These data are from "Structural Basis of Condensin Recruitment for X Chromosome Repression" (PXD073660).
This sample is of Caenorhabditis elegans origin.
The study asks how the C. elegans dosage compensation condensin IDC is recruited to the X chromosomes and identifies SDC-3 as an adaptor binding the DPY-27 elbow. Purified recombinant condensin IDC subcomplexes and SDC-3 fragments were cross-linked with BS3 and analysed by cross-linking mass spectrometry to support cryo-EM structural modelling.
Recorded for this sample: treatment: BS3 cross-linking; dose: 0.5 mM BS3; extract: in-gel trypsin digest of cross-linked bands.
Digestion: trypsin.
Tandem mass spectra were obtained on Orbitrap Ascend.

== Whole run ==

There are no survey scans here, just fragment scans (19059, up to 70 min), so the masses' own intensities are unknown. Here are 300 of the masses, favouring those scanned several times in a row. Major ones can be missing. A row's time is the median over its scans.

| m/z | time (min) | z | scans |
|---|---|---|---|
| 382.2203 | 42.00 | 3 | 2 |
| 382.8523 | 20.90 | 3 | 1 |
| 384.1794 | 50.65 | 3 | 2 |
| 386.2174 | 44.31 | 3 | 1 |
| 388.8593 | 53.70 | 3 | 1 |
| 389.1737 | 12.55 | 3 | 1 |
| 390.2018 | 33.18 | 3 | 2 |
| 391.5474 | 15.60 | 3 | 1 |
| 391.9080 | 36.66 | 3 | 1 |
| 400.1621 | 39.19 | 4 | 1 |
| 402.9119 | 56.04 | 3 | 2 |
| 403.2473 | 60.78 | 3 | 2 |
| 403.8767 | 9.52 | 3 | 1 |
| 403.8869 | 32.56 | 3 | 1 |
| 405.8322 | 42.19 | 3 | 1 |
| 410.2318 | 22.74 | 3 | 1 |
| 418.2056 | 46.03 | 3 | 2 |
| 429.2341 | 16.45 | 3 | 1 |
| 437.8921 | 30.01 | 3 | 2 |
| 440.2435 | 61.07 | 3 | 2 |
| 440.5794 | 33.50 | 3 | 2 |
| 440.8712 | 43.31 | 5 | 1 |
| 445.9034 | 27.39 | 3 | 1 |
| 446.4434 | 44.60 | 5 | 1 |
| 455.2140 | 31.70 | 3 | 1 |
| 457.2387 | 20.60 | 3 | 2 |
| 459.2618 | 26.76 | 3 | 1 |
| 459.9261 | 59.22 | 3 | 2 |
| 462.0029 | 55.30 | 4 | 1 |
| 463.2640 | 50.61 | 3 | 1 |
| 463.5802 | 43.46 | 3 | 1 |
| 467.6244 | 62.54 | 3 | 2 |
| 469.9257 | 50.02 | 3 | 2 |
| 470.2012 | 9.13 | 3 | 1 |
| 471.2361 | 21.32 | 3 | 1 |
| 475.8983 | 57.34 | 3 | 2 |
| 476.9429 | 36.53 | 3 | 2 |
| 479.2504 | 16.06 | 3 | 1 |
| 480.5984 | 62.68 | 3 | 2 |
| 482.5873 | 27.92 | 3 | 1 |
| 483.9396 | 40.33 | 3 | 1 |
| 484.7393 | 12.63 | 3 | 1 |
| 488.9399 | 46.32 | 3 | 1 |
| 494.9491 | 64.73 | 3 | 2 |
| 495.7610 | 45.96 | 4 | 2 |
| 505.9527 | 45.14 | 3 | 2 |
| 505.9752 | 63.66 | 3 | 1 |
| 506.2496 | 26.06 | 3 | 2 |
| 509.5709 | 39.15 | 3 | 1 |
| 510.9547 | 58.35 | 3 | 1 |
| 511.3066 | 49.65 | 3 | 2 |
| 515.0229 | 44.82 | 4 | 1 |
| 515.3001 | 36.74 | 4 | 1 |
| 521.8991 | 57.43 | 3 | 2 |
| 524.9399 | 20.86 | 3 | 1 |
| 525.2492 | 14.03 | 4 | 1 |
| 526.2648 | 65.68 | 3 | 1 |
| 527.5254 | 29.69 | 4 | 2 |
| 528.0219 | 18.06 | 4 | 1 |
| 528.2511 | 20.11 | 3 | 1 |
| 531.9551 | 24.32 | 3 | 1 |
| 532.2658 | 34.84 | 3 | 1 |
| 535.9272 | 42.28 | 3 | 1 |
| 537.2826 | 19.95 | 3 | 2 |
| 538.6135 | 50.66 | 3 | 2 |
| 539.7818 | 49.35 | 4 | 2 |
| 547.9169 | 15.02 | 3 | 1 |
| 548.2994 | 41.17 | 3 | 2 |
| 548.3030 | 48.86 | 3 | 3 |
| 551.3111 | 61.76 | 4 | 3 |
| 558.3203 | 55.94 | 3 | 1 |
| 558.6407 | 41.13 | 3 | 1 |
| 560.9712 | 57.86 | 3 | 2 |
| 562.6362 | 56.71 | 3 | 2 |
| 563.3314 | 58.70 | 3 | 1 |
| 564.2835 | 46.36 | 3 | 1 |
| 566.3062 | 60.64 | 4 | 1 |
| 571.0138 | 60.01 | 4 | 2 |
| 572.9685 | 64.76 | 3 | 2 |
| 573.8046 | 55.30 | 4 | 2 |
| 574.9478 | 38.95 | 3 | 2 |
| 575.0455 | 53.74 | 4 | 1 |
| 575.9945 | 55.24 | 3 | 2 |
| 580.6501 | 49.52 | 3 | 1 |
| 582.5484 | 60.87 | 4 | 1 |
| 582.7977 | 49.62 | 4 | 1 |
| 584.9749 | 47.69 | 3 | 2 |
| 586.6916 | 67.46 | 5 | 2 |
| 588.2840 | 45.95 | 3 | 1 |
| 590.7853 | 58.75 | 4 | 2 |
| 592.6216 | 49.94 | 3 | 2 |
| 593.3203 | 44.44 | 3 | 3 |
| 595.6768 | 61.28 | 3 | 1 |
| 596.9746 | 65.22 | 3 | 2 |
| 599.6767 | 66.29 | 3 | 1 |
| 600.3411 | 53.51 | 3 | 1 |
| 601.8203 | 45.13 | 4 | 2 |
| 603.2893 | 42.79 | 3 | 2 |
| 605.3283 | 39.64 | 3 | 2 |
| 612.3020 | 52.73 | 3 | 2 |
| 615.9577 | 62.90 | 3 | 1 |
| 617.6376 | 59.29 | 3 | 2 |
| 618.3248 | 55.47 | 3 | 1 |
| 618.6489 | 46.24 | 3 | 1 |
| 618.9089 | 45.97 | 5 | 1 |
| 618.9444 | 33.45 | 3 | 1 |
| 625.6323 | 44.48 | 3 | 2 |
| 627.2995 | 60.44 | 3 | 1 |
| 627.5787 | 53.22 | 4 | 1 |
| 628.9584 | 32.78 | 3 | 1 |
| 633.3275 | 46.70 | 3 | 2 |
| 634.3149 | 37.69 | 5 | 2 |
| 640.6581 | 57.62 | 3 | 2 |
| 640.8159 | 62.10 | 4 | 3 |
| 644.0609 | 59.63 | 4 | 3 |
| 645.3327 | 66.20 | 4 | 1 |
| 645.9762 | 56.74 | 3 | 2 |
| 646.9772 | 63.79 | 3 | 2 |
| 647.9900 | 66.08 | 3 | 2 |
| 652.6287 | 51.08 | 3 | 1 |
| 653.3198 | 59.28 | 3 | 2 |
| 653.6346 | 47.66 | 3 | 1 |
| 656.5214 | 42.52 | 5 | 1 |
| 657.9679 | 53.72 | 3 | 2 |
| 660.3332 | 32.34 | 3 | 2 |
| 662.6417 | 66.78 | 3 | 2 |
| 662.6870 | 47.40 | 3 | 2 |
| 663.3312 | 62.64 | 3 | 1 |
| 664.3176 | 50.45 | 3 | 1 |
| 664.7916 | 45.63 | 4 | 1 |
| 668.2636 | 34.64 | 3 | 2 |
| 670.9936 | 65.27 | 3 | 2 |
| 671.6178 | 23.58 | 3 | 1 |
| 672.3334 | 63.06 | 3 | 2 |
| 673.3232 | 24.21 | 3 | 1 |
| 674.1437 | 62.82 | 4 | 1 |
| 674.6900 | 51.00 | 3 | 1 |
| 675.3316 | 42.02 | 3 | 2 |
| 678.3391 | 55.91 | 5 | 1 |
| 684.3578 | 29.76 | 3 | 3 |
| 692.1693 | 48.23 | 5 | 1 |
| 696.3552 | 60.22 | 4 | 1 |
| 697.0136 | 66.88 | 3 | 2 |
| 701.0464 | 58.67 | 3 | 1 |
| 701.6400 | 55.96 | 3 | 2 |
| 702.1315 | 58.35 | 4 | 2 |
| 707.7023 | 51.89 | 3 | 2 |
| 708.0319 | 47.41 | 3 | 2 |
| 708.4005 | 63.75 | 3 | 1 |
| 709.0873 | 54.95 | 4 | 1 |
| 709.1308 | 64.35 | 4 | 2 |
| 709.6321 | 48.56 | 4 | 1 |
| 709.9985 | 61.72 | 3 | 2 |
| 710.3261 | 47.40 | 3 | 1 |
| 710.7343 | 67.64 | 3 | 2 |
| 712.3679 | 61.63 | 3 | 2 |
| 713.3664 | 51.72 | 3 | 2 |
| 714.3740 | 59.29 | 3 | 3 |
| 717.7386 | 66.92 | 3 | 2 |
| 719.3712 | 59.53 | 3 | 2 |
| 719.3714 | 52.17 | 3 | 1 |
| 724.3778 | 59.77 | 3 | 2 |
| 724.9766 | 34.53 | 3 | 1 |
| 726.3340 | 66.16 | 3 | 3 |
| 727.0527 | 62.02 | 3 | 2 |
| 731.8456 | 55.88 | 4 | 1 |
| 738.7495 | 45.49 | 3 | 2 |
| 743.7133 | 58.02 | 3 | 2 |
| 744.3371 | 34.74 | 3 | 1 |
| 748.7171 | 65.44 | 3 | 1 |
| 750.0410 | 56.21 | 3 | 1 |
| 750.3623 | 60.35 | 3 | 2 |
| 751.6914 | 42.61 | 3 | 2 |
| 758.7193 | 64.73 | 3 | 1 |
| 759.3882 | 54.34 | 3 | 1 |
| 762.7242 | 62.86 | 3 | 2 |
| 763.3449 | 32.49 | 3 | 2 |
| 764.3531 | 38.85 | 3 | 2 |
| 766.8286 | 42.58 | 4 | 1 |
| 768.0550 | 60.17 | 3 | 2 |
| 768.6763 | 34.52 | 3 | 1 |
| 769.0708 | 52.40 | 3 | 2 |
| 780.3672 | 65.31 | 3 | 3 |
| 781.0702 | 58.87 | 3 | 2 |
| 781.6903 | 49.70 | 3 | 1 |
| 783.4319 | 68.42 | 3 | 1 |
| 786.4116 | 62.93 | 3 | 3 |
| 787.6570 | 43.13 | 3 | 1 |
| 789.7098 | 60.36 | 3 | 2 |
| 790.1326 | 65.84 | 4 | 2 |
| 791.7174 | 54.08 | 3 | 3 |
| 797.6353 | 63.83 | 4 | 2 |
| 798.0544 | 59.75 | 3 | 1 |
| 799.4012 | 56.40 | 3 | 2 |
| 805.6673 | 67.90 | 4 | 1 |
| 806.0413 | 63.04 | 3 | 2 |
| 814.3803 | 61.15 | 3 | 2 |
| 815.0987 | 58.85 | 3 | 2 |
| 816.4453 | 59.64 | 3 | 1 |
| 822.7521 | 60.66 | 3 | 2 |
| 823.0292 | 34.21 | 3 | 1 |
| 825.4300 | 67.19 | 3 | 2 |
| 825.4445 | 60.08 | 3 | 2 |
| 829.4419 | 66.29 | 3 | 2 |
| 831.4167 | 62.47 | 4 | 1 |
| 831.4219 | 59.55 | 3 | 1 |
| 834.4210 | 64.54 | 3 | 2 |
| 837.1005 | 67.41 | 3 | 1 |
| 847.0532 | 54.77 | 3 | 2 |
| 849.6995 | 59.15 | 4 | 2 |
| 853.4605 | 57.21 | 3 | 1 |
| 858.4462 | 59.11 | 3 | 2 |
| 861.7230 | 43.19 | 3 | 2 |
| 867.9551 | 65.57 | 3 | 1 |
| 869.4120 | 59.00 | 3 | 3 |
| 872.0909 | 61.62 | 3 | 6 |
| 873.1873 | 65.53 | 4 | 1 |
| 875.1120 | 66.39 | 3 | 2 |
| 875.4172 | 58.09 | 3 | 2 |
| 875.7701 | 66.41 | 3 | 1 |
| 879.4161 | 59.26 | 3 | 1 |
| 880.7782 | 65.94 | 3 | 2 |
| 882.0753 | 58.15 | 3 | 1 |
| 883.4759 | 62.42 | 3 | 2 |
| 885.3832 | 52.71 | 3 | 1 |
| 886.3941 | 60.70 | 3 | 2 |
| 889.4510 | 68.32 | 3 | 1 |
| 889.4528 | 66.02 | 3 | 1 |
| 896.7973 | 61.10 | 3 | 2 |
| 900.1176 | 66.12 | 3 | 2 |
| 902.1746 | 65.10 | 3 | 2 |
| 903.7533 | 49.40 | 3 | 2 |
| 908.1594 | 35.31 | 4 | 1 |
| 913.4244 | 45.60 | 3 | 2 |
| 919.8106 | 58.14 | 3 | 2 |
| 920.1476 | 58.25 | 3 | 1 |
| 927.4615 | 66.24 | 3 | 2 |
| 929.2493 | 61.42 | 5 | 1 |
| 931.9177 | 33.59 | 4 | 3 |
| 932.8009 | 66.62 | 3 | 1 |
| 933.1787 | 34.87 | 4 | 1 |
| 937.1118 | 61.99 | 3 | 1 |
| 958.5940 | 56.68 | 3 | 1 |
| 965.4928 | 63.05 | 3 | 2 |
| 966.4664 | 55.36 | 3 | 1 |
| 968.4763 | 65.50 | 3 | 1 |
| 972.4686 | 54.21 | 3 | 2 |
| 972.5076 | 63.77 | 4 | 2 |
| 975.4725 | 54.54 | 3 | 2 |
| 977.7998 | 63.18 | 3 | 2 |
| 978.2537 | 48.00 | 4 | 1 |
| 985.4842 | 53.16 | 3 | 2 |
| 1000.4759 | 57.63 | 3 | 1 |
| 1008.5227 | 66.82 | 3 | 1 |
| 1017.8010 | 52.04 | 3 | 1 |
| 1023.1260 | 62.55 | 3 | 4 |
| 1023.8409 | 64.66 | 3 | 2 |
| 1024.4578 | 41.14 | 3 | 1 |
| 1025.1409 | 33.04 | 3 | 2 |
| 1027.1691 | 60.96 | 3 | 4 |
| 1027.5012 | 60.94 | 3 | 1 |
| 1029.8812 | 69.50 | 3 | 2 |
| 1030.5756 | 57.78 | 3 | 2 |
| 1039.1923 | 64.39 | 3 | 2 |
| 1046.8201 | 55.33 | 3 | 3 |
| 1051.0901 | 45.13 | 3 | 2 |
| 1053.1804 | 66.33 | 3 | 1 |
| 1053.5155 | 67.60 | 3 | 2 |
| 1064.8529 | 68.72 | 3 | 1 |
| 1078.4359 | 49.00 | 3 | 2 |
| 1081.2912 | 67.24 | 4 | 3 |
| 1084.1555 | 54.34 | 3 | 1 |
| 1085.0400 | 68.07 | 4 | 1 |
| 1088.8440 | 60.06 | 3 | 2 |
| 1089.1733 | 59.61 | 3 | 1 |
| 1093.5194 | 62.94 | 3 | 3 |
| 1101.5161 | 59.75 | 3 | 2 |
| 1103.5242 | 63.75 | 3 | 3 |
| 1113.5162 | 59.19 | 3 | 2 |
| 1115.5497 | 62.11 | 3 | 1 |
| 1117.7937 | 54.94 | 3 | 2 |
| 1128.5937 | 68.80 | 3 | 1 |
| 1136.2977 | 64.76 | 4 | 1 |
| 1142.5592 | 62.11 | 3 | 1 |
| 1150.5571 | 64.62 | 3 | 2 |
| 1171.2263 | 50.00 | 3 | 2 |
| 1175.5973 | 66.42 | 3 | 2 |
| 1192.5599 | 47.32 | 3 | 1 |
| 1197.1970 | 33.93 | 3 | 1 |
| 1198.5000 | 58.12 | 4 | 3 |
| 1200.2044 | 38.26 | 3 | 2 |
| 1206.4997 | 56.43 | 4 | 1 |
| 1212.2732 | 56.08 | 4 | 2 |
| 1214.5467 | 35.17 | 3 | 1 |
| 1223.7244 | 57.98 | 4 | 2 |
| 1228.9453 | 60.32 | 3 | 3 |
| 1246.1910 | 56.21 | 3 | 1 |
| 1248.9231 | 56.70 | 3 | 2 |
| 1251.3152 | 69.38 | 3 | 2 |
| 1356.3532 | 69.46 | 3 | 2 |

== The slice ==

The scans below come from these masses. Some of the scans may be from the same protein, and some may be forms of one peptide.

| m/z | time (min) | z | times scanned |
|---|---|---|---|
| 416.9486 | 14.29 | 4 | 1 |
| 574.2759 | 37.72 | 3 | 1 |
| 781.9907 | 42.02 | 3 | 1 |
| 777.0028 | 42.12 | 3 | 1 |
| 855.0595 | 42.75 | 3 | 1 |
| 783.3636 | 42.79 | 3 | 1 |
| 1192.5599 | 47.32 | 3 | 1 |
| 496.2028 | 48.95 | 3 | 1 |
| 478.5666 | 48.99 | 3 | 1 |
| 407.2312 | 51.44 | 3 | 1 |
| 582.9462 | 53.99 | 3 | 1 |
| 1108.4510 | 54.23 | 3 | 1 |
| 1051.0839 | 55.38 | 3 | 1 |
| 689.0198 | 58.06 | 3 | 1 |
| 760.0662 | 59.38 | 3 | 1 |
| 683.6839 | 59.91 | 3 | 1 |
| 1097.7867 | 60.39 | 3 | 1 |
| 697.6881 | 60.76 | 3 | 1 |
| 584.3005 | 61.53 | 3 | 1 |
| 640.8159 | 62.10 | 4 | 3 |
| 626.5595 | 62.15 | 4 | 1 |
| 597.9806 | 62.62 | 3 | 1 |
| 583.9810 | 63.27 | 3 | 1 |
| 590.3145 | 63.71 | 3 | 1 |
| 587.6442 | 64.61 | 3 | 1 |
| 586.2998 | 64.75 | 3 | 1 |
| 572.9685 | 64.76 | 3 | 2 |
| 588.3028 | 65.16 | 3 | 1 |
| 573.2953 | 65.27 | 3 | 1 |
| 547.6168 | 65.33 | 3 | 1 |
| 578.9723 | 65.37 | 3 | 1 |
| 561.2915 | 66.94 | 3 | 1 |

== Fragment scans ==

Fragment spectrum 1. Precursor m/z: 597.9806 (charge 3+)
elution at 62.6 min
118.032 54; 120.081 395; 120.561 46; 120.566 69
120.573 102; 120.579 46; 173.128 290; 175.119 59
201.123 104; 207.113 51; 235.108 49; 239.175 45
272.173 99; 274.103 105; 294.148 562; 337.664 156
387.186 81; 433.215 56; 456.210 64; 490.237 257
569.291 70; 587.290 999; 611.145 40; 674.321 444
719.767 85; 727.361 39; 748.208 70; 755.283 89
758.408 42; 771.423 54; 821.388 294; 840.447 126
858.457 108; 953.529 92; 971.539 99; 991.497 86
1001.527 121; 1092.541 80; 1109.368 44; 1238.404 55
Candidate sequences:
1. SITD[+57.0215]ILTGLFSPGSGNR (leaning, 65%)
2. [+57.0215]-SITDILTGLFSPGSGNR (doubtful, 5%)
Matched peaks under the best match: [(120.081, "imm(F)"), (173.128, "a2"), (175.119, "y1"), (201.123, "b2"), (207.113, "int FS-CO"), (235.108, "int FS"), (274.103, "int TD[+57.0215]"), (294.148, "y6(2+)"), (337.664, "y7(2+)"), (387.186, "int ITD[+57.0215]"), (433.215, "y4"), (456.210, "b4-H2O"), (490.237, "y5"), (569.291, "b5-H2O"), (587.290, "y6"), (674.321, "y7"), (821.388, "y8"), (840.447, "b8-H2O"), (858.457, "b8"), (953.529, "b9-H2O"), (971.539, "b9"), (991.497, "y10"), (1092.541, "y11")]

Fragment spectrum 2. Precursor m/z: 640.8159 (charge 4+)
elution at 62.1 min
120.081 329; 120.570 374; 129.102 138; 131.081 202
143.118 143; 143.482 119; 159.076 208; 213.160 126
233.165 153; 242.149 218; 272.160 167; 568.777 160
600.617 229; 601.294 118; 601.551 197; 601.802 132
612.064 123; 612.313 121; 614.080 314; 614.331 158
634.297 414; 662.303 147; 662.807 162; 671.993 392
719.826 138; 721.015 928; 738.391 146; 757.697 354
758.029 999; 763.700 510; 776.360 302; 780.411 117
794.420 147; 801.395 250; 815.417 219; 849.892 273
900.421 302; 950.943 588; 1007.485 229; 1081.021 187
Candidate sequences:
1. SAIQFLTTFLDNNRHGH[+57.0215]DFNR (doubtful, 30%)
2. SAIQFLTTFLDNNRH[+57.0215]GHDFNR (doubtful, 30%)
3. SAIQFLTTFLDNNRHGHD[+57.0215]FNR (doubtful, 10%)
Matched peaks under the best match: [(120.081, "imm(F)"), (131.081, "a2"), (159.076, "b2"), (242.149, "int IQ"), (272.160, "b3"), (600.617, "y14(3+)"), (601.294, "y19(4+)"), (634.297, "y15(3+)"), (662.303, "y10(2+)"), (662.807, "y10(2+) iso1"), (671.993, "y16(3+)"), (719.826, "y11(2+)"), (721.015, "y17(3+)"), (758.029, "b19(3+)"), (763.700, "y18(3+)"), (776.360, "y12(2+)"), (801.395, "y19(3+)"), (849.892, "y13(2+)"), (900.421, "y14(2+)"), (950.943, "y15(2+)"), (1007.485, "y16(2+)"), (1081.021, "y17(2+)")]

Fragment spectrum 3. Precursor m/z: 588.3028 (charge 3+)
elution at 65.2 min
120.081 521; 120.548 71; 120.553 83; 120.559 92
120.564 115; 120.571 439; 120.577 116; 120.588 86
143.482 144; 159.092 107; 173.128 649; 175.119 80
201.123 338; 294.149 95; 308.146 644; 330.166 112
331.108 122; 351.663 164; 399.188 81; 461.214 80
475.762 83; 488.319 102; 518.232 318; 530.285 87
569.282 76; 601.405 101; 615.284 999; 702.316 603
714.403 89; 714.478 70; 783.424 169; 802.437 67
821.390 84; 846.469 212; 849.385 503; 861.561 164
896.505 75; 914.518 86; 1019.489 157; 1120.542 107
Candidate sequences:
1. SITDILTGLFSPGS[+27.9949]GNR (fairly confident, 85%)
Matched peaks: [(120.081, "imm(F)"), (173.128, "a2"), (175.119, "y1"), (201.123, "b2"), (308.146, "y6(2+)"), (330.166, "int ITD"), (351.663, "y7(2+)"), (399.188, "b4-H2O"), (461.214, "y4"), (518.232, "y5"), (530.285, "b5"), (615.284, "y6"), (702.316, "y7"), (783.424, "b8-H2O"), (849.385, "y8"), (896.505, "b9-H2O"), (914.518, "b9"), (1019.489, "y10"), (1120.542, "y11")]

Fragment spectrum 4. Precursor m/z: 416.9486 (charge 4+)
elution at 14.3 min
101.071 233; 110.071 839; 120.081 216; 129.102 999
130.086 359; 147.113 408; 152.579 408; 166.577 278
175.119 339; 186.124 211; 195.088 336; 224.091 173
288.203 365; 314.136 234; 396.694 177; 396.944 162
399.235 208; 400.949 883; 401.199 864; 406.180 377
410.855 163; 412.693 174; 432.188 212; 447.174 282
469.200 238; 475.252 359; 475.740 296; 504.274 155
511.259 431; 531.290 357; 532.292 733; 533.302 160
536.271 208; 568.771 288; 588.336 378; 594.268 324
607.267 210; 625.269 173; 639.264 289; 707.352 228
Candidate sequences:
1. HGHDFNREM[+15.9949]HQLK (confident, 99%)
Matched peaks: [(101.071, "imm(Q)"), (110.071, "imm(H)"), (120.081, "imm(F)"), (129.102, "y1-H2O"), (130.086, "y1-NH3"), (147.113, "y1"), (166.577, "b3(2+)"), (195.088, "b2"), (224.091, "b4(2+)"), (314.136, "b3-H2O"), (400.949, "prec-CH4SO(4+)"), (401.199, "y6(2+)"), (412.693, "prec-NH3(4+)"), (447.174, "b4"), (469.200, "b11(3+)"), (504.274, "y8-CH4SO(2+)"), (536.271, "y8(2+)"), (639.264, "b10(2+)")]

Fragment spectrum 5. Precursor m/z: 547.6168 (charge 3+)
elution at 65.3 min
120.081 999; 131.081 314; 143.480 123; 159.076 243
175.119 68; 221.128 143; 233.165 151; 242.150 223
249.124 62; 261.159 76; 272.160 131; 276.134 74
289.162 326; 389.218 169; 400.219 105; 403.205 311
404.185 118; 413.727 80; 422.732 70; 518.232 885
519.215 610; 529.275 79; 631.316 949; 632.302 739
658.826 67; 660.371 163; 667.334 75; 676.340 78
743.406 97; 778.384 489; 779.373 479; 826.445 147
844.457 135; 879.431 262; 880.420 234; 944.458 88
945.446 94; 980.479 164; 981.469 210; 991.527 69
Candidate sequences:
1. SAIQFLTTFLDNNR via the M+1 peak (fairly confident, 85%)
Matched peaks: [(120.081, "imm(F)"), (131.081, "a2"), (159.076, "b2"), (175.119, "y1"), (221.128, "int TF-CO"), (233.165, "int FL-CO"), (242.150, "int IQ"), (249.124, "int TF"), (261.159, "int FL"), (272.160, "b3"), (276.134, "int QF"), (289.162, "y2"), (389.218, "int IQF"), (400.219, "b4"), (403.205, "y3"), (518.232, "y4"), (529.275, "b5-H2O"), (631.316, "y5"), (660.371, "b6"), (676.340, "y11-NH3(2+)"), (743.406, "b7-H2O"), (778.384, "y6"), (844.457, "b8-H2O"), (879.431, "y7"), (980.479, "y8"), (991.527, "b9-H2O")]

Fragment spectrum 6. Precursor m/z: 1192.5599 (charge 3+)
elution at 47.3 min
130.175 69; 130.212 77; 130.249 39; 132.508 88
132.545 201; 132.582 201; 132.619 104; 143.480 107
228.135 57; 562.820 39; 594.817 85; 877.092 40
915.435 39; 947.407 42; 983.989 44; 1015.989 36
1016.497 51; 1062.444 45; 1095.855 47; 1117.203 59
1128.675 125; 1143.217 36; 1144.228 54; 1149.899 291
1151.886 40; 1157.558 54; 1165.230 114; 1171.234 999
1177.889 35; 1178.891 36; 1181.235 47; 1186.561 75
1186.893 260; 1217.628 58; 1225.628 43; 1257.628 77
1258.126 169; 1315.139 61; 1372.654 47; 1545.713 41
Candidate sequences:
1. VQLTQM[+15.9949]DDDQLLENEQEARDRNNQIM[+15.9949]QLR (tentative, 60%)
Matched peaks: [(228.135, "b2"), (562.820, "y9-CH4SO(2+)"), (594.817, "y9(2+)"), (947.407, "b8"), (983.989, "y16-CH4SO(2+)"), (1015.989, "y16(2+)"), (1016.497, "y16(2+) iso1"), (1062.444, "b9"), (1171.234, "prec-CH4SO(3+)"), (1186.561, "prec-H2O(3+)"), (1186.893, "prec-NH3(3+)"), (1225.628, "y20-CH4SO(2+)"), (1257.628, "y20(2+)"), (1258.126, "y20(2+) iso1"), (1315.139, "y21(2+)"), (1372.654, "y22(2+)"), (1545.713, "b13")]

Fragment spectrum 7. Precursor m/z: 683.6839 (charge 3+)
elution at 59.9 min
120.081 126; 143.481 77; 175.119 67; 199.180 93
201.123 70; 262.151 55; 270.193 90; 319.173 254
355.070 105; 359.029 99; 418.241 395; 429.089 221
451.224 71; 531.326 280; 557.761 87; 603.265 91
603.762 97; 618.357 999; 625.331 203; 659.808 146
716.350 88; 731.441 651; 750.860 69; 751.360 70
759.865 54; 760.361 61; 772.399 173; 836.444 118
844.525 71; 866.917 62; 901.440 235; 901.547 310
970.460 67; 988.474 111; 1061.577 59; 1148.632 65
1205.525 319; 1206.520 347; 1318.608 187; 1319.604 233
Candidate sequences:
1. RIPEEFESC[+57.0215]GLLSIVGSR (confident, 99%)
Matched peaks: [(120.081, "imm(F)"), (175.119, "y1"), (201.123, "int LS"), (262.151, "y2"), (270.193, "b2"), (319.173, "y3"), (418.241, "y4"), (451.224, "b7(2+)"), (531.326, "y5"), (603.265, "b10(2+)"), (603.762, "b10(2+) iso1"), (618.357, "y6"), (625.331, "b5"), (659.808, "b11(2+)"), (716.350, "b12(2+)"), (731.441, "y7"), (750.860, "b13-H2O(2+)"), (751.360, "b13-NH3(2+)"), (759.865, "b13(2+)"), (760.361, "b13(2+) iso1"), (772.399, "b6"), (844.525, "y8"), (901.440, "b7"), (901.547, "y9"), (970.460, "b8-H2O"), (988.474, "b8"), (1061.577, "y10"), (1205.525, "b10"), (1206.520, "b10 iso1"), (1318.608, "b11"), (1319.604, "b11 iso1")]

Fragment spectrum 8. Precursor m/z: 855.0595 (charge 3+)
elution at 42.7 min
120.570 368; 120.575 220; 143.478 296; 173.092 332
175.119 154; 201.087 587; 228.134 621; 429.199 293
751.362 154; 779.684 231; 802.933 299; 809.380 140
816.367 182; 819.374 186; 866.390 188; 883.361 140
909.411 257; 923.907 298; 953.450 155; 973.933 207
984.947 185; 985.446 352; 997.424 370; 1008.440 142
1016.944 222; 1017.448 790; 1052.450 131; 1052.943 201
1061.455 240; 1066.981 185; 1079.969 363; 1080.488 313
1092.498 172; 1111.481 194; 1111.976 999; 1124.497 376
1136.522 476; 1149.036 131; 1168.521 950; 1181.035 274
Candidate sequences:
1. VQLTQM[+15.9949]DDDQLLEN[+0.9840]EQEARDR (tentative, 40%)
2. VQLTQM[+15.9949]DDDQLLENEQ[+0.9840]EARDR (doubtful, 20%)
3. VQLTQM[+15.9949]DDDQ[+0.9840]LLENEQEARDR (doubtful, 20%)
Matched peaks under the best match: [(175.119, "y1"), (228.134, "b2"), (751.362, "y12(2+)"), (866.390, "y14(2+)"), (923.907, "y15(2+)"), (997.424, "y16(2+)"), (1052.450, "y17-H2O(2+)"), (1052.943, "y17-NH3(2+)"), (1061.455, "y17(2+)"), (1111.976, "y18(2+)"), (1136.522, "y19-CH4SO(2+)"), (1168.521, "y19(2+)")]

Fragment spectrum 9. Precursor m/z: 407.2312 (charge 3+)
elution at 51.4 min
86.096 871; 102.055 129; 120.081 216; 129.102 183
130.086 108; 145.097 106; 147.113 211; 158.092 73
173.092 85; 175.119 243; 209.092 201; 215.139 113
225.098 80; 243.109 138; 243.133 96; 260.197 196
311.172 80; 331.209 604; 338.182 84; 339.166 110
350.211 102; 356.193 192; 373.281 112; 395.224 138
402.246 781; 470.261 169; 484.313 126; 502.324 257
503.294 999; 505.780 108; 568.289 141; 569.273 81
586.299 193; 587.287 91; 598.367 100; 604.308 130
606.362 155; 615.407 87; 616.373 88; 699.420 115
Candidate sequences:
1. QNLFTLTAGVR (confident, 99%)
Matched peaks: [(86.096, "imm(L/I)"), (120.081, "imm(F)"), (145.097, "int TA-CO"), (158.092, "y1-NH3"), (173.092, "int TA"), (175.119, "y1"), (215.139, "int TL"), (225.098, "b2-H2O"), (243.109, "b2"), (331.209, "y3"), (338.182, "b3-H2O"), (339.166, "b3-NH3"), (350.211, "y7-H2O(2+)"), (356.193, "b3"), (402.246, "y4"), (503.294, "y5"), (586.299, "b5-H2O"), (587.287, "b5-NH3"), (598.367, "y6-H2O"), (604.308, "b5"), (616.373, "y6"), (699.420, "y7-H2O")]

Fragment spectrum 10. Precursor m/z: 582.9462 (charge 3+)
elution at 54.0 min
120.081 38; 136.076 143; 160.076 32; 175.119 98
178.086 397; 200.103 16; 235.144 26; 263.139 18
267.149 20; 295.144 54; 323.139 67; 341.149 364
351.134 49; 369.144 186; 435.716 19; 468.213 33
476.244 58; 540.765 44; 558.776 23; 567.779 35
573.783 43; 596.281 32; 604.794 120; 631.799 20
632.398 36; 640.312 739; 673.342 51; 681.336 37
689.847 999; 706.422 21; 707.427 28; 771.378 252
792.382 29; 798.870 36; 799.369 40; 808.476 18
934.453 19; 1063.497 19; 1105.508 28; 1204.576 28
Candidate sequences:
1. [+42.0106]-YYVAQENFPFRDR (leaning, 80%)
Matched peaks: [(120.081, "imm(F)"), (136.076, "imm(Y)"), (175.119, "y1"), (178.086, "a1"), (200.103, "int AQ"), (235.144, "int YV-CO"), (263.139, "int YV"), (341.149, "a2"), (351.134, "b2-H2O"), (369.144, "b2"), (468.213, "b3"), (476.244, "y7(2+)"), (540.765, "y8(2+)"), (596.281, "y9-NH3(2+)"), (604.794, "y9(2+)"), (631.799, "y10-NH3(2+)"), (640.312, "y10(2+)"), (673.342, "y5-NH3"), (681.336, "y11-NH3(2+)"), (689.847, "y11(2+)"), (771.378, "y12(2+)"), (934.453, "y7-NH3"), (1063.497, "y8-NH3")]

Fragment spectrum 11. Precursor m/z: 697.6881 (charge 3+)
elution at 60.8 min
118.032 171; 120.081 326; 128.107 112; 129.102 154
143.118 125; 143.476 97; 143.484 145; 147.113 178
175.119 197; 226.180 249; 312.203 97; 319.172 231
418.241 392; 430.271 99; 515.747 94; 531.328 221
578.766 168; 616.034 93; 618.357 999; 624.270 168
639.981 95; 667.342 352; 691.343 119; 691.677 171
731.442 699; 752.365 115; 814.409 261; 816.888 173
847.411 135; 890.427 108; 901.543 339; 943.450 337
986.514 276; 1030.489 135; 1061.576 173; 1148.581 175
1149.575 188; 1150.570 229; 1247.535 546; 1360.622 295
Against scan 7, this peptide measures about 42.01 Da heavier. The peaks in common include that scan's y1, y3, y4, y5, y6, y7, y9 and y10. Shifted by that mass: that scan's b2 to 312.203, b5 to 667.342, b6 to 814.409, b7 to 943.450, b8 to 1030.489.
Candidate sequences:
1. [+42.0106]-RIPEEFESC[+57.0215]GLLSIVGSR (leaning, 75%)
Matched peaks: [(120.081, "imm(F)"), (175.119, "y1"), (312.203, "b2"), (319.172, "y3"), (418.241, "y4"), (515.747, "b8(2+)"), (531.328, "y5"), (618.357, "y6"), (624.270, "b10(2+)"), (667.342, "b5"), (731.442, "y7"), (814.409, "b6"), (890.427, "y16(2+)"), (901.543, "y9"), (943.450, "b7"), (1030.489, "b8"), (1061.576, "y10"), (1247.535, "b10"), (1360.622, "b11")]

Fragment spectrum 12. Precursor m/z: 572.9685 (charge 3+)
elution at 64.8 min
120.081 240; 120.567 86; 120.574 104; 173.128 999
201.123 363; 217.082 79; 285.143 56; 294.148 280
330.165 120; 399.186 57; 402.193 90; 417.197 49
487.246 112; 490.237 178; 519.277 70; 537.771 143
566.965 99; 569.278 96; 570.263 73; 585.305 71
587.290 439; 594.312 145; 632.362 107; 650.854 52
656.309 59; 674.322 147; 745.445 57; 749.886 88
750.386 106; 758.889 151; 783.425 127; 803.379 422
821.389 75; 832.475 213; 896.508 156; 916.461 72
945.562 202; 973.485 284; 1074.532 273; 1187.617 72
Candidate sequences: unassigned

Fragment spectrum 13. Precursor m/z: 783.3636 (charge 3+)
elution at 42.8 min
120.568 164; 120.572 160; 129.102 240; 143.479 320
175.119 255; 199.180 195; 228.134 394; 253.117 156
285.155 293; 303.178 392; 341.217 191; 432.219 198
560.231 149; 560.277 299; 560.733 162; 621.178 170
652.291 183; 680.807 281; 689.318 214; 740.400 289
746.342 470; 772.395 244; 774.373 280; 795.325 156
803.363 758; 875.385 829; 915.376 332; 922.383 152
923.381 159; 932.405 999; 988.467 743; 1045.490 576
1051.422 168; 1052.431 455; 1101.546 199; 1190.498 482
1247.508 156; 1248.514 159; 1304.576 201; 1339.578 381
Candidate sequences:
1. VQLTQM[+15.9949]DDDQLLENEQE[+57.0215]AR (tentative, 45%)
Matched peaks: [(175.119, "y1"), (228.134, "b2"), (341.217, "b3"), (432.219, "y3"), (560.277, "y4"), (689.318, "y5"), (803.363, "y6"), (915.376, "y7-NH3"), (932.405, "y7"), (1045.490, "y8"), (1190.498, "b10")]

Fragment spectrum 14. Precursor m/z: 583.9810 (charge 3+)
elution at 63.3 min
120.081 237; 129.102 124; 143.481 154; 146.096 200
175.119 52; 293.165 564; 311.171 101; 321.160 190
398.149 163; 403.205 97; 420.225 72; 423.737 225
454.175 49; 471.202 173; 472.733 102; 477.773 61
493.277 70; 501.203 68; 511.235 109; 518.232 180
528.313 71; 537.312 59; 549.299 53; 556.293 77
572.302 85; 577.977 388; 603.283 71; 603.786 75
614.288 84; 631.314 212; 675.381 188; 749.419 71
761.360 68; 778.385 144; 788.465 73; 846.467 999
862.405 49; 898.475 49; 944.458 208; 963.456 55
Candidate sequences:
1. KSAIQFLT[-18.0106]TFLDNNR (leaning, 70%)
2. KSAIQFLTT[-18.0106]FLDNNR (doubtful, 20%)
Matched peaks under the best match: [(120.081, "imm(F)"), (175.119, "y1"), (403.205, "y3"), (472.733, "y8-H2O(2+)"), (477.773, "b9-H2O(2+)"), (501.203, "y4-NH3"), (518.232, "y4"), (528.313, "b5"), (577.977, "prec-H2O(3+)"), (614.288, "y5-NH3"), (631.314, "y5"), (675.381, "b6"), (761.360, "y6-NH3"), (778.385, "y6"), (788.465, "b7"), (862.405, "y7-NH3"), (944.458, "y8-H2O")]

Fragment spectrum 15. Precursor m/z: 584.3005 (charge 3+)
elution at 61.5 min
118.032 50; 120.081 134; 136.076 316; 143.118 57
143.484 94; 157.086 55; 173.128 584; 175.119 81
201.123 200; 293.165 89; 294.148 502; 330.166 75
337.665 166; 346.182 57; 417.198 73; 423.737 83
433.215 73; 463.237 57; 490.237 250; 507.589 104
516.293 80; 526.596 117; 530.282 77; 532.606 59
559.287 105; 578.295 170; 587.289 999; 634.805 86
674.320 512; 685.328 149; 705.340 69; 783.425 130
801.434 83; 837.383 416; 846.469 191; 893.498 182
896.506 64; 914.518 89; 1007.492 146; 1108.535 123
Candidate sequences: no confident match

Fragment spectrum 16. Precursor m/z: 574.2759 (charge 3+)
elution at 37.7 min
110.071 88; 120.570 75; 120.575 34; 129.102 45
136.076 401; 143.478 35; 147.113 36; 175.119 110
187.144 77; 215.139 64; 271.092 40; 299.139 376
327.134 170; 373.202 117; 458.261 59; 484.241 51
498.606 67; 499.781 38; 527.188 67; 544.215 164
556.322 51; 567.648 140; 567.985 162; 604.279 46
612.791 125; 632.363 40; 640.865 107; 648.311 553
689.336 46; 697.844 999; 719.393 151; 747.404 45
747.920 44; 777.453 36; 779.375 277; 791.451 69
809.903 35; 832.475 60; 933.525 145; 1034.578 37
Candidate sequences:
1. YYVAQENFP[+15.9949]FRDR (leaning, 70%)
Matched peaks: [(136.076, "imm(Y)"), (175.119, "y1"), (299.139, "a2"), (327.134, "b2"), (484.241, "y7(2+)"), (604.279, "y9-NH3(2+)"), (612.791, "y9(2+)"), (648.311, "y10(2+)"), (689.336, "y5-NH3"), (697.844, "y11(2+)"), (779.375, "y12(2+)")]

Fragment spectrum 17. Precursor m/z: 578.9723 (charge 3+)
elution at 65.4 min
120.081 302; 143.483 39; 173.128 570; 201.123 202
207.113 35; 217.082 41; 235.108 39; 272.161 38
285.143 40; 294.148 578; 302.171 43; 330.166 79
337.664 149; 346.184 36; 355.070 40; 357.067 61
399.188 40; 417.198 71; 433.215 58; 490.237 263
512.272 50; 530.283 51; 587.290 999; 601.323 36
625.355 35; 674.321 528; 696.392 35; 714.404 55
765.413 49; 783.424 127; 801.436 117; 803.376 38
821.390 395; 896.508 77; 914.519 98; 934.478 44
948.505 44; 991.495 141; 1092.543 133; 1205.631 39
Compared with scan 3, the neutral mass is about 27.99 Da lighter. Shared peaks include that scan's b2, b5 and b9. Moved by the same mass, divided by the ion's charge: scan 3's y4 to 433.215, y5 to 490.237, y6 to 587.290, y6(2+) to 294.148, y7 to 674.321.
Candidate sequences:
1. SITDILTGLFSPGSGNR (confident, 99%)
Matched peaks: [(120.081, "imm(F)"), (173.128, "a2"), (201.123, "b2"), (207.113, "int FS-CO"), (217.082, "int TD"), (235.108, "int FS"), (272.161, "int LTG"), (285.143, "y6-H2O(2+)"), (294.148, "y6(2+)"), (302.171, "b3"), (330.166, "int ITD"), (337.664, "y7(2+)"), (346.184, "y3"), (399.188, "b4-H2O"), (417.198, "b4"), (433.215, "y4"), (490.237, "y5"), (512.272, "b5-H2O"), (530.283, "b5"), (587.290, "y6"), (625.355, "b6-H2O"), (674.321, "y7"), (783.424, "b8-H2O"), (801.436, "b8"), (803.376, "y8-H2O"), (821.390, "y8"), (896.508, "b9-H2O"), (914.519, "b9"), (934.478, "y9"), (991.495, "y10"), (1092.543, "y11"), (1205.631, "y12")]

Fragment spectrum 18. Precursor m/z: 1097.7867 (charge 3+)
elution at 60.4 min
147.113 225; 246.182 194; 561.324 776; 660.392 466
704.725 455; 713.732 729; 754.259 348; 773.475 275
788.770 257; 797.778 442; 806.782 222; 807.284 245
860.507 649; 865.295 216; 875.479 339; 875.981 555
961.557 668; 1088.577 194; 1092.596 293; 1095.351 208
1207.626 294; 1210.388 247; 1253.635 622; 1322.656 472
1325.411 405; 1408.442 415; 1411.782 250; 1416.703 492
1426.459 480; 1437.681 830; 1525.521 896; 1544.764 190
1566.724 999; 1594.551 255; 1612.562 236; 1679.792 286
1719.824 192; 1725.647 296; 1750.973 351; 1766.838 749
Candidate sequences:
1. RSDDM[+15.9949]EDDDDDTVSLEDDDMTSLVSEVVK (confident, 99%)
Matched peaks: [(147.113, "y1"), (246.182, "y2"), (561.324, "y5"), (660.392, "y6"), (704.725, "b12-H2O(2+)"), (713.732, "b12(2+)"), (754.259, "b13-H2O(2+)"), (773.475, "y7"), (797.778, "b14-H2O(2+)"), (806.782, "b14(2+)"), (807.284, "b14(2+) iso1"), (860.507, "y8"), (865.295, "b7"), (961.557, "y9"), (1092.596, "y10"), (1095.351, "b9"), (1207.626, "y11"), (1210.388, "b10"), (1322.656, "y12"), (1325.411, "b11"), (1408.442, "b12-H2O"), (1426.459, "b12"), (1437.681, "y13"), (1525.521, "b13"), (1566.724, "y14"), (1594.551, "b14-H2O"), (1612.562, "b14"), (1679.792, "y15"), (1725.647, "b15"), (1766.838, "y16")]

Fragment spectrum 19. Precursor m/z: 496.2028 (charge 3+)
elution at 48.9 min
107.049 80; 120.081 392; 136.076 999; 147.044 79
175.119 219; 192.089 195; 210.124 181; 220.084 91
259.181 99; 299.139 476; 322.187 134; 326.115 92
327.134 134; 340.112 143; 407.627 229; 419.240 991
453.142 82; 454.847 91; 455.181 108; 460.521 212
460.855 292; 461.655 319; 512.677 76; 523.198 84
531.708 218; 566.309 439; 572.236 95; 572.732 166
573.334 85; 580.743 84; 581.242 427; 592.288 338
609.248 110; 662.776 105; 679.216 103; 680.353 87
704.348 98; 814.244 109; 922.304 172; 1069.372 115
Candidate sequences:
1. YYVAQENFPFR with an iron(III) ion in place of three protons (+52.911 Da); the site is not settled (fairly confident, 90%)
Matched peaks: [(120.081, "imm(F)"), (136.076, "imm(Y)"), (175.119, "y1"), (210.124, "y3(2+)"), (299.139, "a2"), (322.187, "y2"), (327.134, "b2"), (419.240, "y3"), (566.309, "y4"), (580.743, "y9(2+)"), (680.353, "y5")]

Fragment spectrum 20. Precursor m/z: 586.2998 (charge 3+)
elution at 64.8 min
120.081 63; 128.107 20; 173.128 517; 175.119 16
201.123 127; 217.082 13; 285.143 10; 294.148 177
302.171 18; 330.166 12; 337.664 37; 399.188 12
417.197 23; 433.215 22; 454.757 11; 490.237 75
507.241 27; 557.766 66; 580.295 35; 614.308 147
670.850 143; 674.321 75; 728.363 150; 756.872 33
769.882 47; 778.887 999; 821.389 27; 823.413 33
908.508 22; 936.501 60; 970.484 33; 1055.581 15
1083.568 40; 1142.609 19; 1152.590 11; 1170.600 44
Candidate sequences: no peptide assigned

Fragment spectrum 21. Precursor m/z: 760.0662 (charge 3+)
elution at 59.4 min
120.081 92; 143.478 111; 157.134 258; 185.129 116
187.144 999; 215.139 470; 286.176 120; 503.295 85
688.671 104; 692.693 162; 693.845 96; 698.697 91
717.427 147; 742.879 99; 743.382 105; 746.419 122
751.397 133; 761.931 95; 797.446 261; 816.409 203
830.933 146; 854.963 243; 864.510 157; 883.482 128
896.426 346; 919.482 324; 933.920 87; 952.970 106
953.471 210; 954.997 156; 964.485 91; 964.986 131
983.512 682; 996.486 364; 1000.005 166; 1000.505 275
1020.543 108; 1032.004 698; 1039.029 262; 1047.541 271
Candidate sequences:
1. AIQGAEN[+0.9840]AFRQNLFTLTAGVR (confident, 98%)
Matched peaks: [(120.081, "imm(F)"), (157.134, "a2"), (185.129, "b2"), (286.176, "int LTA"), (503.295, "y5"), (698.697, "y19(3+)"), (717.427, "y7"), (761.931, "y13(2+)"), (797.446, "y14(2+)"), (854.963, "y15(2+)"), (919.482, "y16(2+)"), (954.997, "y17(2+)"), (983.512, "y18(2+)"), (1039.029, "y19-NH3(2+)"), (1047.541, "y19(2+)")]

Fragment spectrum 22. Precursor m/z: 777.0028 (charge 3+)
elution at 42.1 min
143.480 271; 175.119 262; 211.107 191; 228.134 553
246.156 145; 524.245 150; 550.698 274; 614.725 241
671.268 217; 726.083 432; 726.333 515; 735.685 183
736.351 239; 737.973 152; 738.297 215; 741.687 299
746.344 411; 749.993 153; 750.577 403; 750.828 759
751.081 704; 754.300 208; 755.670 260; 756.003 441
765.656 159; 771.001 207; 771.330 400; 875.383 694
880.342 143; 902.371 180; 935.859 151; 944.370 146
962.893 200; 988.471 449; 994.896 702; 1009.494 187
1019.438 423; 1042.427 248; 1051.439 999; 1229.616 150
Candidate sequences:
1. VQLTQM[+15.9949]DDDQLLENEQEAR + a calcium ion in place of two protons (+37.947 Da) (site open) (fairly confident, 90%)
Matched peaks: [(175.119, "y1"), (211.107, "b2-NH3"), (228.134, "b2"), (246.156, "y2"), (746.344, "y6"), (755.670, "prec-CH4SO(3+)"), (756.003, "prec-CH4SO(3+) iso1"), (771.001, "prec-H2O(3+)"), (771.330, "prec-NH3(3+)"), (875.383, "y7"), (880.342, "y14(2+)"), (935.859, "y15-NH3(2+)"), (944.370, "y15(2+)"), (962.893, "y16-CH4SO(2+)"), (988.471, "y8"), (994.896, "y16(2+)"), (1019.438, "y17-CH4SO(2+)"), (1042.427, "y17-H2O(2+)"), (1051.439, "y17(2+)"), (1229.616, "y10")]

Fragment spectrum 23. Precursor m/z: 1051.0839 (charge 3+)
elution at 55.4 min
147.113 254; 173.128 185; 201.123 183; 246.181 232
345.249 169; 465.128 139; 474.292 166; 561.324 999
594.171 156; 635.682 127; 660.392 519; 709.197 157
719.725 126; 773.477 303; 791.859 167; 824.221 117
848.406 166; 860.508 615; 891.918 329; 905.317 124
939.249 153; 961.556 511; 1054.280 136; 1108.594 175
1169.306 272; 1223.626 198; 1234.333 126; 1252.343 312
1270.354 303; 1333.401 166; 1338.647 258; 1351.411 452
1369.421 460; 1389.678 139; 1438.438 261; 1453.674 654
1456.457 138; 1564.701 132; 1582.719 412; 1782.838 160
Against scan 18, the neutral mass is about 140.11 Da lighter. The peaks in common include scan 18's y1, y2, y5, y6, y7, y8 and y9.
Candidate sequences:
1. SDDM[+15.9949]EDDDDDTVSLEDDDM[+15.9949]TSLVSEVVK (confident, 99%)
Matched peaks: [(147.113, "y1"), (173.128, "y3(2+)"), (201.123, "int TV"), (246.181, "y2"), (345.249, "y3"), (465.128, "b4"), (474.292, "y4"), (561.324, "y5"), (594.171, "b5"), (660.392, "y6"), (709.197, "b6"), (773.477, "y7"), (791.859, "y14(2+)"), (824.221, "b7"), (848.406, "y15(2+)"), (860.508, "y8"), (891.918, "y16(2+)"), (939.249, "b8"), (961.556, "y9"), (1054.280, "b9"), (1108.594, "y10"), (1169.306, "b10"), (1223.626, "y11"), (1252.343, "b11-H2O"), (1270.354, "b11"), (1338.647, "y12"), (1351.411, "b12-H2O"), (1369.421, "b12"), (1389.678, "y13-CH4SO"), (1438.438, "b13-H2O"), (1453.674, "y13"), (1456.457, "b13"), (1564.701, "y14-H2O"), (1582.719, "y14"), (1782.838, "y16")]

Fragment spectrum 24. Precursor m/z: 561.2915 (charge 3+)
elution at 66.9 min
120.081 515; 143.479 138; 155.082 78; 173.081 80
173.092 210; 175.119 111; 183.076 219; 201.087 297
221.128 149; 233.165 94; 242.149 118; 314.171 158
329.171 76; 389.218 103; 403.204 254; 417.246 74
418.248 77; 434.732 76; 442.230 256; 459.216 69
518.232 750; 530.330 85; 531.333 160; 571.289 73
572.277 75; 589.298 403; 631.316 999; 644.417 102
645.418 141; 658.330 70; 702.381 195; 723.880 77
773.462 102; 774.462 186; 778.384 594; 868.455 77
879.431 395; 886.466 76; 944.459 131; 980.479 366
Candidate sequences:
1. [+42.0106]-SAIQFLTTFLDNNR (fairly confident, 90%)
Matched peaks: [(120.081, "imm(F)"), (173.092, "a2"), (175.119, "y1"), (183.076, "b2-H2O"), (201.087, "b2"), (242.149, "int IQ"), (314.171, "b3"), (389.218, "int IQF"), (403.204, "y3"), (442.230, "b4"), (518.232, "y4"), (571.289, "b5-H2O"), (572.277, "b5-NH3"), (589.298, "b5"), (631.316, "y5"), (702.381, "b6"), (778.384, "y6"), (879.431, "y7"), (886.466, "b8-H2O"), (980.479, "y8")]

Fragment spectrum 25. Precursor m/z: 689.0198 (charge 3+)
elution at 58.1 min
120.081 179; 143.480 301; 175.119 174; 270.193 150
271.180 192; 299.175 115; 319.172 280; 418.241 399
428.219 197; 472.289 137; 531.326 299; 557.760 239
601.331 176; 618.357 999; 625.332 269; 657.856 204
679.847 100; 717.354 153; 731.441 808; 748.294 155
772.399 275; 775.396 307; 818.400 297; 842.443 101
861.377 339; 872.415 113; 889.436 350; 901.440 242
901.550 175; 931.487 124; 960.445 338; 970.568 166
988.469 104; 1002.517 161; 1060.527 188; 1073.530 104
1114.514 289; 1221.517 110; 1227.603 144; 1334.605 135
Candidate sequences: no confident match

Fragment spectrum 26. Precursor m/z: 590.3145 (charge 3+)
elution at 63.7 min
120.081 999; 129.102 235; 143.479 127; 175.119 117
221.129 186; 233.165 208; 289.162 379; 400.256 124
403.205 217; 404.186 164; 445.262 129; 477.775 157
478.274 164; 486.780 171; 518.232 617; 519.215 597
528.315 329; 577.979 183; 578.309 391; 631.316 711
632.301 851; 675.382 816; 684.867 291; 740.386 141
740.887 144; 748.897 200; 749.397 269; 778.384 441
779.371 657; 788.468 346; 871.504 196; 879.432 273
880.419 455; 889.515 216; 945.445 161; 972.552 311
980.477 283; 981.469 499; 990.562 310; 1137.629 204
Candidate sequences:
1. KSAIQFLTTFLDN[+0.9840]NR (fairly confident, 95%)
Matched peaks: [(120.081, "imm(F)"), (175.119, "y1"), (289.162, "y2"), (400.256, "b4"), (404.186, "y3"), (445.262, "b8(2+)"), (486.780, "b9-H2O(2+)"), (519.215, "y4"), (528.315, "b5"), (632.301, "y5"), (675.382, "b6"), (740.887, "b13(2+)"), (779.371, "y6"), (788.468, "b7"), (871.504, "b8-H2O"), (880.419, "y7"), (889.515, "b8"), (972.552, "b9-H2O"), (981.469, "y8"), (990.562, "b9"), (1137.629, "b10")]

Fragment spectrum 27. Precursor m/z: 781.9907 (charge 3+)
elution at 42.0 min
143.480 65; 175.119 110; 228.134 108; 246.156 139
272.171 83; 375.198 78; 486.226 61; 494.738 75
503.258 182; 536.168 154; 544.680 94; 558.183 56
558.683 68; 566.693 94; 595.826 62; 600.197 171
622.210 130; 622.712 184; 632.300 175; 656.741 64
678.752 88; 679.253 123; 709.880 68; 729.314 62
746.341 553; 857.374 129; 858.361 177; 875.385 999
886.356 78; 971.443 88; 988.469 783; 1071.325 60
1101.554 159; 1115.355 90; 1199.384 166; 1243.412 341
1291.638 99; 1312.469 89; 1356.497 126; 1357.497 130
Compared with scan 22, this peptide measures about 14.96 Da heavier. Recurring here: that scan's b2, y1, y2, y6, y7 and y8.
Candidate sequences:
1. VQLTQM[+15.9949]DDDQLLENEQEAR plus an iron(III) ion in place of three protons (+52.911 Da), site not determined (fairly confident, 90%)
Matched peaks: [(175.119, "y1"), (228.134, "b2"), (246.156, "y2"), (375.198, "y3"), (486.226, "y4-NH3"), (494.738, "y8(2+)"), (503.258, "y4"), (632.300, "y5"), (729.314, "y6-NH3"), (746.341, "y6"), (857.374, "y7-H2O"), (858.361, "y7-NH3"), (875.385, "y7"), (971.443, "y8-NH3"), (988.469, "y8"), (1101.554, "y9"), (1115.355, "b9"), (1243.412, "b10"), (1356.497, "b11"), (1357.497, "b11 iso1")]

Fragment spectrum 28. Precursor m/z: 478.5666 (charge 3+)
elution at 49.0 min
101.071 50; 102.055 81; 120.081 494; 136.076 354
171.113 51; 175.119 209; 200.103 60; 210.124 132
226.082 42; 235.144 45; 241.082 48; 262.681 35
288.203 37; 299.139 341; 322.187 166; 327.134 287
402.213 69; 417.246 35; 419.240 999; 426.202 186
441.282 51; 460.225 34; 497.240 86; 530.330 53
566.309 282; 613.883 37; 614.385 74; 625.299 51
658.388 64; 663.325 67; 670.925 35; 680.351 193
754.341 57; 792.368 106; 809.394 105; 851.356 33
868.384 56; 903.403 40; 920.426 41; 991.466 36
Compared with scan 19, this peptide measures about 52.91 Da lighter. Recurring here: that scan's b2, y1, y2, y3, y3(2+), y4 and y5.
Candidate sequences:
1. YYVAQENFPFR (confident, 99%)
Matched peaks: [(101.071, "imm(Q)"), (102.055, "imm(E)"), (120.081, "imm(F)"), (136.076, "imm(Y)"), (171.113, "int VA"), (175.119, "y1"), (200.103, "int AQ"), (210.124, "y3(2+)"), (299.139, "a2"), (322.187, "y2"), (327.134, "b2"), (402.213, "y3-NH3"), (419.240, "y3"), (426.202, "b3"), (460.225, "y7-H2O(2+)"), (497.240, "b4"), (566.309, "y4"), (625.299, "b5"), (663.325, "y5-NH3"), (680.351, "y5"), (754.341, "b6"), (792.368, "y6-NH3"), (809.394, "y6"), (851.356, "b7-NH3"), (868.384, "b7"), (920.426, "y7-NH3"), (991.466, "y8-NH3")]

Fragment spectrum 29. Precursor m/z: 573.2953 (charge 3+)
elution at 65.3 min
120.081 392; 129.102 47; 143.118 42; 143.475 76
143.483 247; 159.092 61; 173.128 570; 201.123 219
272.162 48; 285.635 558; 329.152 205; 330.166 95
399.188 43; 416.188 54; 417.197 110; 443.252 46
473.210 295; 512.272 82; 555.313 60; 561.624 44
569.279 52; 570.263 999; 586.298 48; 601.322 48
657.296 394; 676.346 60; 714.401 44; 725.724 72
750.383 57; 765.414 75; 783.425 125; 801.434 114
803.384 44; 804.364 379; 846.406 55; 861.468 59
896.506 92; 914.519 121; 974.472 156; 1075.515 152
Against scan 17, the neutral mass is about 17.03 Da lighter. The peaks in common include that scan's b2, b4, b8 and b9. Shifted by that mass, divided by the ion's charge: scan 17's y4 to 416.188, y5 to 473.210, y6 to 570.263, y6(2+) to 285.635, y7 to 657.296.
Candidate sequences:
1. SITDILTGLFSPGSGN[-17.0265]R (leaning, 70%)
Matched peaks: [(120.081, "imm(F)"), (173.128, "a2"), (201.123, "b2"), (272.162, "int LTG"), (285.635, "y6(2+)"), (330.166, "int ITD"), (399.188, "b4-H2O"), (416.188, "y4"), (417.197, "b4"), (443.252, "int ITDI"), (473.210, "y5"), (512.272, "b5-H2O"), (570.263, "y6"), (657.296, "y7"), (750.383, "y15-H2O(2+)"), (783.425, "b8-H2O"), (801.434, "b8"), (804.364, "y8"), (896.506, "b9-H2O"), (914.519, "b9"), (974.472, "y10"), (1075.515, "y11")]

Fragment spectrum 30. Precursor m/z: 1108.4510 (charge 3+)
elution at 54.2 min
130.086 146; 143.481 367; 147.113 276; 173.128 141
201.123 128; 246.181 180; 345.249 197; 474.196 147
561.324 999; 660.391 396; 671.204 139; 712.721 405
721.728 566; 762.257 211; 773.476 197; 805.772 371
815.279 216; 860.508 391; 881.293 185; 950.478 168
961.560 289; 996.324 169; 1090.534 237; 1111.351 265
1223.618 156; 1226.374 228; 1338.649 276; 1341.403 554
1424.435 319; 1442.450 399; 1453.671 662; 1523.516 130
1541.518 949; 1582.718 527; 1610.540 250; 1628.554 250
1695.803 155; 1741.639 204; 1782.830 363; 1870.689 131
Against scan 18, the neutral mass is about 31.99 Da heavier. Shared peaks include that scan's y1, y2, y5, y6, y7, y8 and y9.
Candidate sequences:
1. RSDDM[+31.9898]EDDDDDTVSLEDDDM[+15.9949]TSLVSEVVK (fairly confident, 85%)
Matched peaks: [(130.086, "y1-NH3"), (147.113, "y1"), (173.128, "y3(2+)"), (201.123, "int TV"), (246.181, "y2"), (345.249, "y3"), (474.196, "b4"), (561.324, "y5"), (660.391, "y6"), (671.204, "b11(2+)"), (712.721, "b12-H2O(2+)"), (721.728, "b12(2+)"), (762.257, "b13-H2O(2+)"), (773.476, "y7"), (805.772, "b14-H2O(2+)"), (860.508, "y8"), (881.293, "b7"), (961.560, "y9"), (996.324, "b8"), (1111.351, "b9"), (1223.618, "y11"), (1226.374, "b10"), (1338.649, "y12"), (1341.403, "b11"), (1424.435, "b12-H2O"), (1442.450, "b12"), (1453.671, "y13"), (1523.516, "b13-H2O"), (1541.518, "b13"), (1582.718, "y14"), (1610.540, "b14-H2O"), (1628.554, "b14"), (1695.803, "y15"), (1741.639, "b15"), (1782.830, "y16"), (1870.689, "b16")]

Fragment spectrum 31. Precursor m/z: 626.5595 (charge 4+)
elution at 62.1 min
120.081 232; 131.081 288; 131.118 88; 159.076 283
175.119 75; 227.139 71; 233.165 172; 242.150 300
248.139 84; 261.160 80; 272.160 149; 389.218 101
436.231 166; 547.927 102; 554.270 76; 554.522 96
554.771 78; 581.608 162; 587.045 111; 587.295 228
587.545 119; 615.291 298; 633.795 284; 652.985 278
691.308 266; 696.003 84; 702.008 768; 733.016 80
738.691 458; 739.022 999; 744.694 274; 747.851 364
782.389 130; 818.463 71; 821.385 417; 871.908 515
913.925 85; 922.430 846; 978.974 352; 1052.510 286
Candidate sequences:
1. SAIQFLTTFLDNNRHGHDFNR (confident, 99%)
Matched peaks: [(120.081, "imm(F)"), (131.081, "a2"), (159.076, "b2"), (175.119, "y1"), (233.165, "int FL-CO"), (242.150, "int IQ"), (261.160, "int FL"), (272.160, "b3"), (389.218, "int IQF"), (436.231, "y3"), (547.927, "y13(3+)"), (581.608, "y14(3+)"), (587.045, "y19(4+)"), (587.295, "y19(4+) iso1"), (587.545, "y19(4+) iso2"), (615.291, "y15(3+)"), (633.795, "y10(2+)"), (652.985, "y16(3+)"), (691.308, "y11(2+)"), (702.008, "y17(3+)"), (739.022, "b19(3+)"), (744.694, "y18(3+)"), (747.851, "y12(2+)"), (782.389, "y19(3+)"), (821.385, "y13(2+)"), (871.908, "y14(2+)"), (913.925, "y15-NH3(2+)"), (922.430, "y15(2+)"), (978.974, "y16(2+)"), (1052.510, "y17(2+)")]

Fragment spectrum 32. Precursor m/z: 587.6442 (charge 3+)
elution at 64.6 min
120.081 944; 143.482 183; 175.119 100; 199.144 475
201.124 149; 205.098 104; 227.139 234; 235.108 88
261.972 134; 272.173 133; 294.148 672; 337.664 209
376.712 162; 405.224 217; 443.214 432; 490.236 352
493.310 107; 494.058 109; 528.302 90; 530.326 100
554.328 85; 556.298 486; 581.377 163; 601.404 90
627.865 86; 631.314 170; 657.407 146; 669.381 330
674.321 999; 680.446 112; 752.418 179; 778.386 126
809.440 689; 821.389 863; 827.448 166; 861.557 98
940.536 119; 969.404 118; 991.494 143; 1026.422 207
Relative to scan 17, this peptide measures about 26.02 Da heavier. Recurring here: scan 17's y5, y6(2+), y7, y7(2+), y8 and y10. Moved by the same mass: that scan's b2 to 227.139, b4 to 443.214, b5 to 556.298, b8 to 827.448, b9 to 940.536.
Candidate sequences:
1. [+26.0157]-SITDILTGLFSPGSGNR (leaning, 80%)
Matched peaks: [(120.081, "imm(F)"), (175.119, "y1"), (199.144, "a2"), (227.139, "b2"), (235.108, "int FS"), (294.148, "y6(2+)"), (337.664, "y7(2+)"), (443.214, "b4"), (490.236, "y5"), (528.302, "a5"), (556.298, "b5"), (669.381, "b6"), (674.321, "y7"), (752.418, "b7-H2O"), (809.440, "b8-H2O"), (821.389, "y8"), (827.448, "b8"), (940.536, "b9"), (991.494, "y10")]

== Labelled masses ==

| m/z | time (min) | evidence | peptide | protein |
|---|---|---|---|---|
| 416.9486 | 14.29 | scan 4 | HGHDFNREM[+15.9949]HQLK | dpy-28 |
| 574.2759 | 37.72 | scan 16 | YYVAQENFP[+15.9949]FRDR (uncertain) | dpy-28, if the peptide is right |
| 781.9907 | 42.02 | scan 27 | VQLTQM[+15.9949]DDDQLLENEQEAR with an iron(III) ion in place of three protons (+52.911 Da); the site is not settled | dpy-28 |
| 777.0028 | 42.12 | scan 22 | VQLTQM[+15.9949]DDDQLLENEQEAR, carrying a calcium ion in place of two protons (+37.947 Da) at an undetermined site | dpy-28 |
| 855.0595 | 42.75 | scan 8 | VQLTQM[+15.9949]DDDQLLEN[+0.9840]EQEARDR (site uncertain) | dpy-28 |
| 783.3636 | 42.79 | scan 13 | VQLTQM[+15.9949]DDDQLLENEQE[+57.0215]AR (only a guess) | dpy-28, if the peptide is right |
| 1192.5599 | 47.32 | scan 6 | VQLTQM[+15.9949]DDDQLLENEQEARDRNNQIM[+15.9949]QLR (uncertain) | dpy-28, if the peptide is right |
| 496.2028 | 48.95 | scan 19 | YYVAQENFPFR with an iron(III) ion in place of three protons (+52.911 Da) (unlocalised) | dpy-28 |
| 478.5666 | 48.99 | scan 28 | YYVAQENFPFR | dpy-28 |
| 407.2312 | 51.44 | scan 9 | QNLFTLTAGVR | dpy-28 |
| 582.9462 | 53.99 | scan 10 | [+42.0106]-YYVAQENFPFRDR (uncertain) | dpy-28, if the peptide is right |
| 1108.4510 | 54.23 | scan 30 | RSDDM[+31.9898]EDDDDDTVSLEDDDM[+15.9949]TSLVSEVVK | dpy-28 |
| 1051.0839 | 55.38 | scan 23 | SDDM[+15.9949]EDDDDDTVSLEDDDM[+15.9949]TSLVSEVVK | dpy-28 |
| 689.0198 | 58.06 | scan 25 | unlabelled | - |
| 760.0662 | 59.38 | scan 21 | AIQGAEN[+0.9840]AFRQNLFTLTAGVR | dpy-28 |
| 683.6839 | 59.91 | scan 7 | RIPEEFESC[+57.0215]GLLSIVGSR | dpy-28 |
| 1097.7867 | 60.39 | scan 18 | RSDDM[+15.9949]EDDDDDTVSLEDDDMTSLVSEVVK | dpy-28 |
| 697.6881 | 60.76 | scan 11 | [+42.0106]-RIPEEFESC[+57.0215]GLLSIVGSR (uncertain) | dpy-28, if the peptide is right |
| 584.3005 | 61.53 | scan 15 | unlabelled | - |
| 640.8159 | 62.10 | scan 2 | SAIQFLTTFLDNNRHGH[+57.0215]DFNR (only a guess) | dpy-28, if the peptide is right |
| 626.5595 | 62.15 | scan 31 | SAIQFLTTFLDNNRHGHDFNR | dpy-28 |
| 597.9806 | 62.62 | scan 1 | SITD[+57.0215]ILTGLFSPGSGNR (uncertain) | dpy-28, if the peptide is right |
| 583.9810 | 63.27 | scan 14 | KSAIQFLT[-18.0106]TFLDNNR (site uncertain) | dpy-28 |
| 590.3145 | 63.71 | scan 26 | KSAIQFLTTFLDN[+0.9840]NR | dpy-28 |
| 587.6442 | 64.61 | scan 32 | [+26.0157]-SITDILTGLFSPGSGNR (uncertain) | dpy-28, if the peptide is right |
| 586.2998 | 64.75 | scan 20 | unlabelled | - |
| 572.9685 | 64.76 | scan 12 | unlabelled | - |
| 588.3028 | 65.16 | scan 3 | SITDILTGLFSPGS[+27.9949]GNR | dpy-28 |
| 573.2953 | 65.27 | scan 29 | SITDILTGLFSPGSGN[-17.0265]R (uncertain) | dpy-28, if the peptide is right |
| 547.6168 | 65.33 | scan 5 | SAIQFLTTFLDNNR via the M+1 peak | dpy-28 |
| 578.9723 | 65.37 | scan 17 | SITDILTGLFSPGSGNR | dpy-28 |
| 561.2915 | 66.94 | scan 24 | [+42.0106]-SAIQFLTTFLDNNR | dpy-28 |

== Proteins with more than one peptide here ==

- Scans 3, 4, 5, 7, 8, 9, 14, 17, 18, 19, 21, 22, 23, 24, 26, 27, 28, 30 and 31: 13 peptides of Condensin complex subunit 1 (dpy-28, Q9U2M1). These scans cover residues 460-477, 487-514, 532-552, 570-586, 590-600, 610-638 and 653-673 of its 1499 residues. Scans 1, 2, 6, 10, 11, 13, 16, 29 and 32 may belong here too.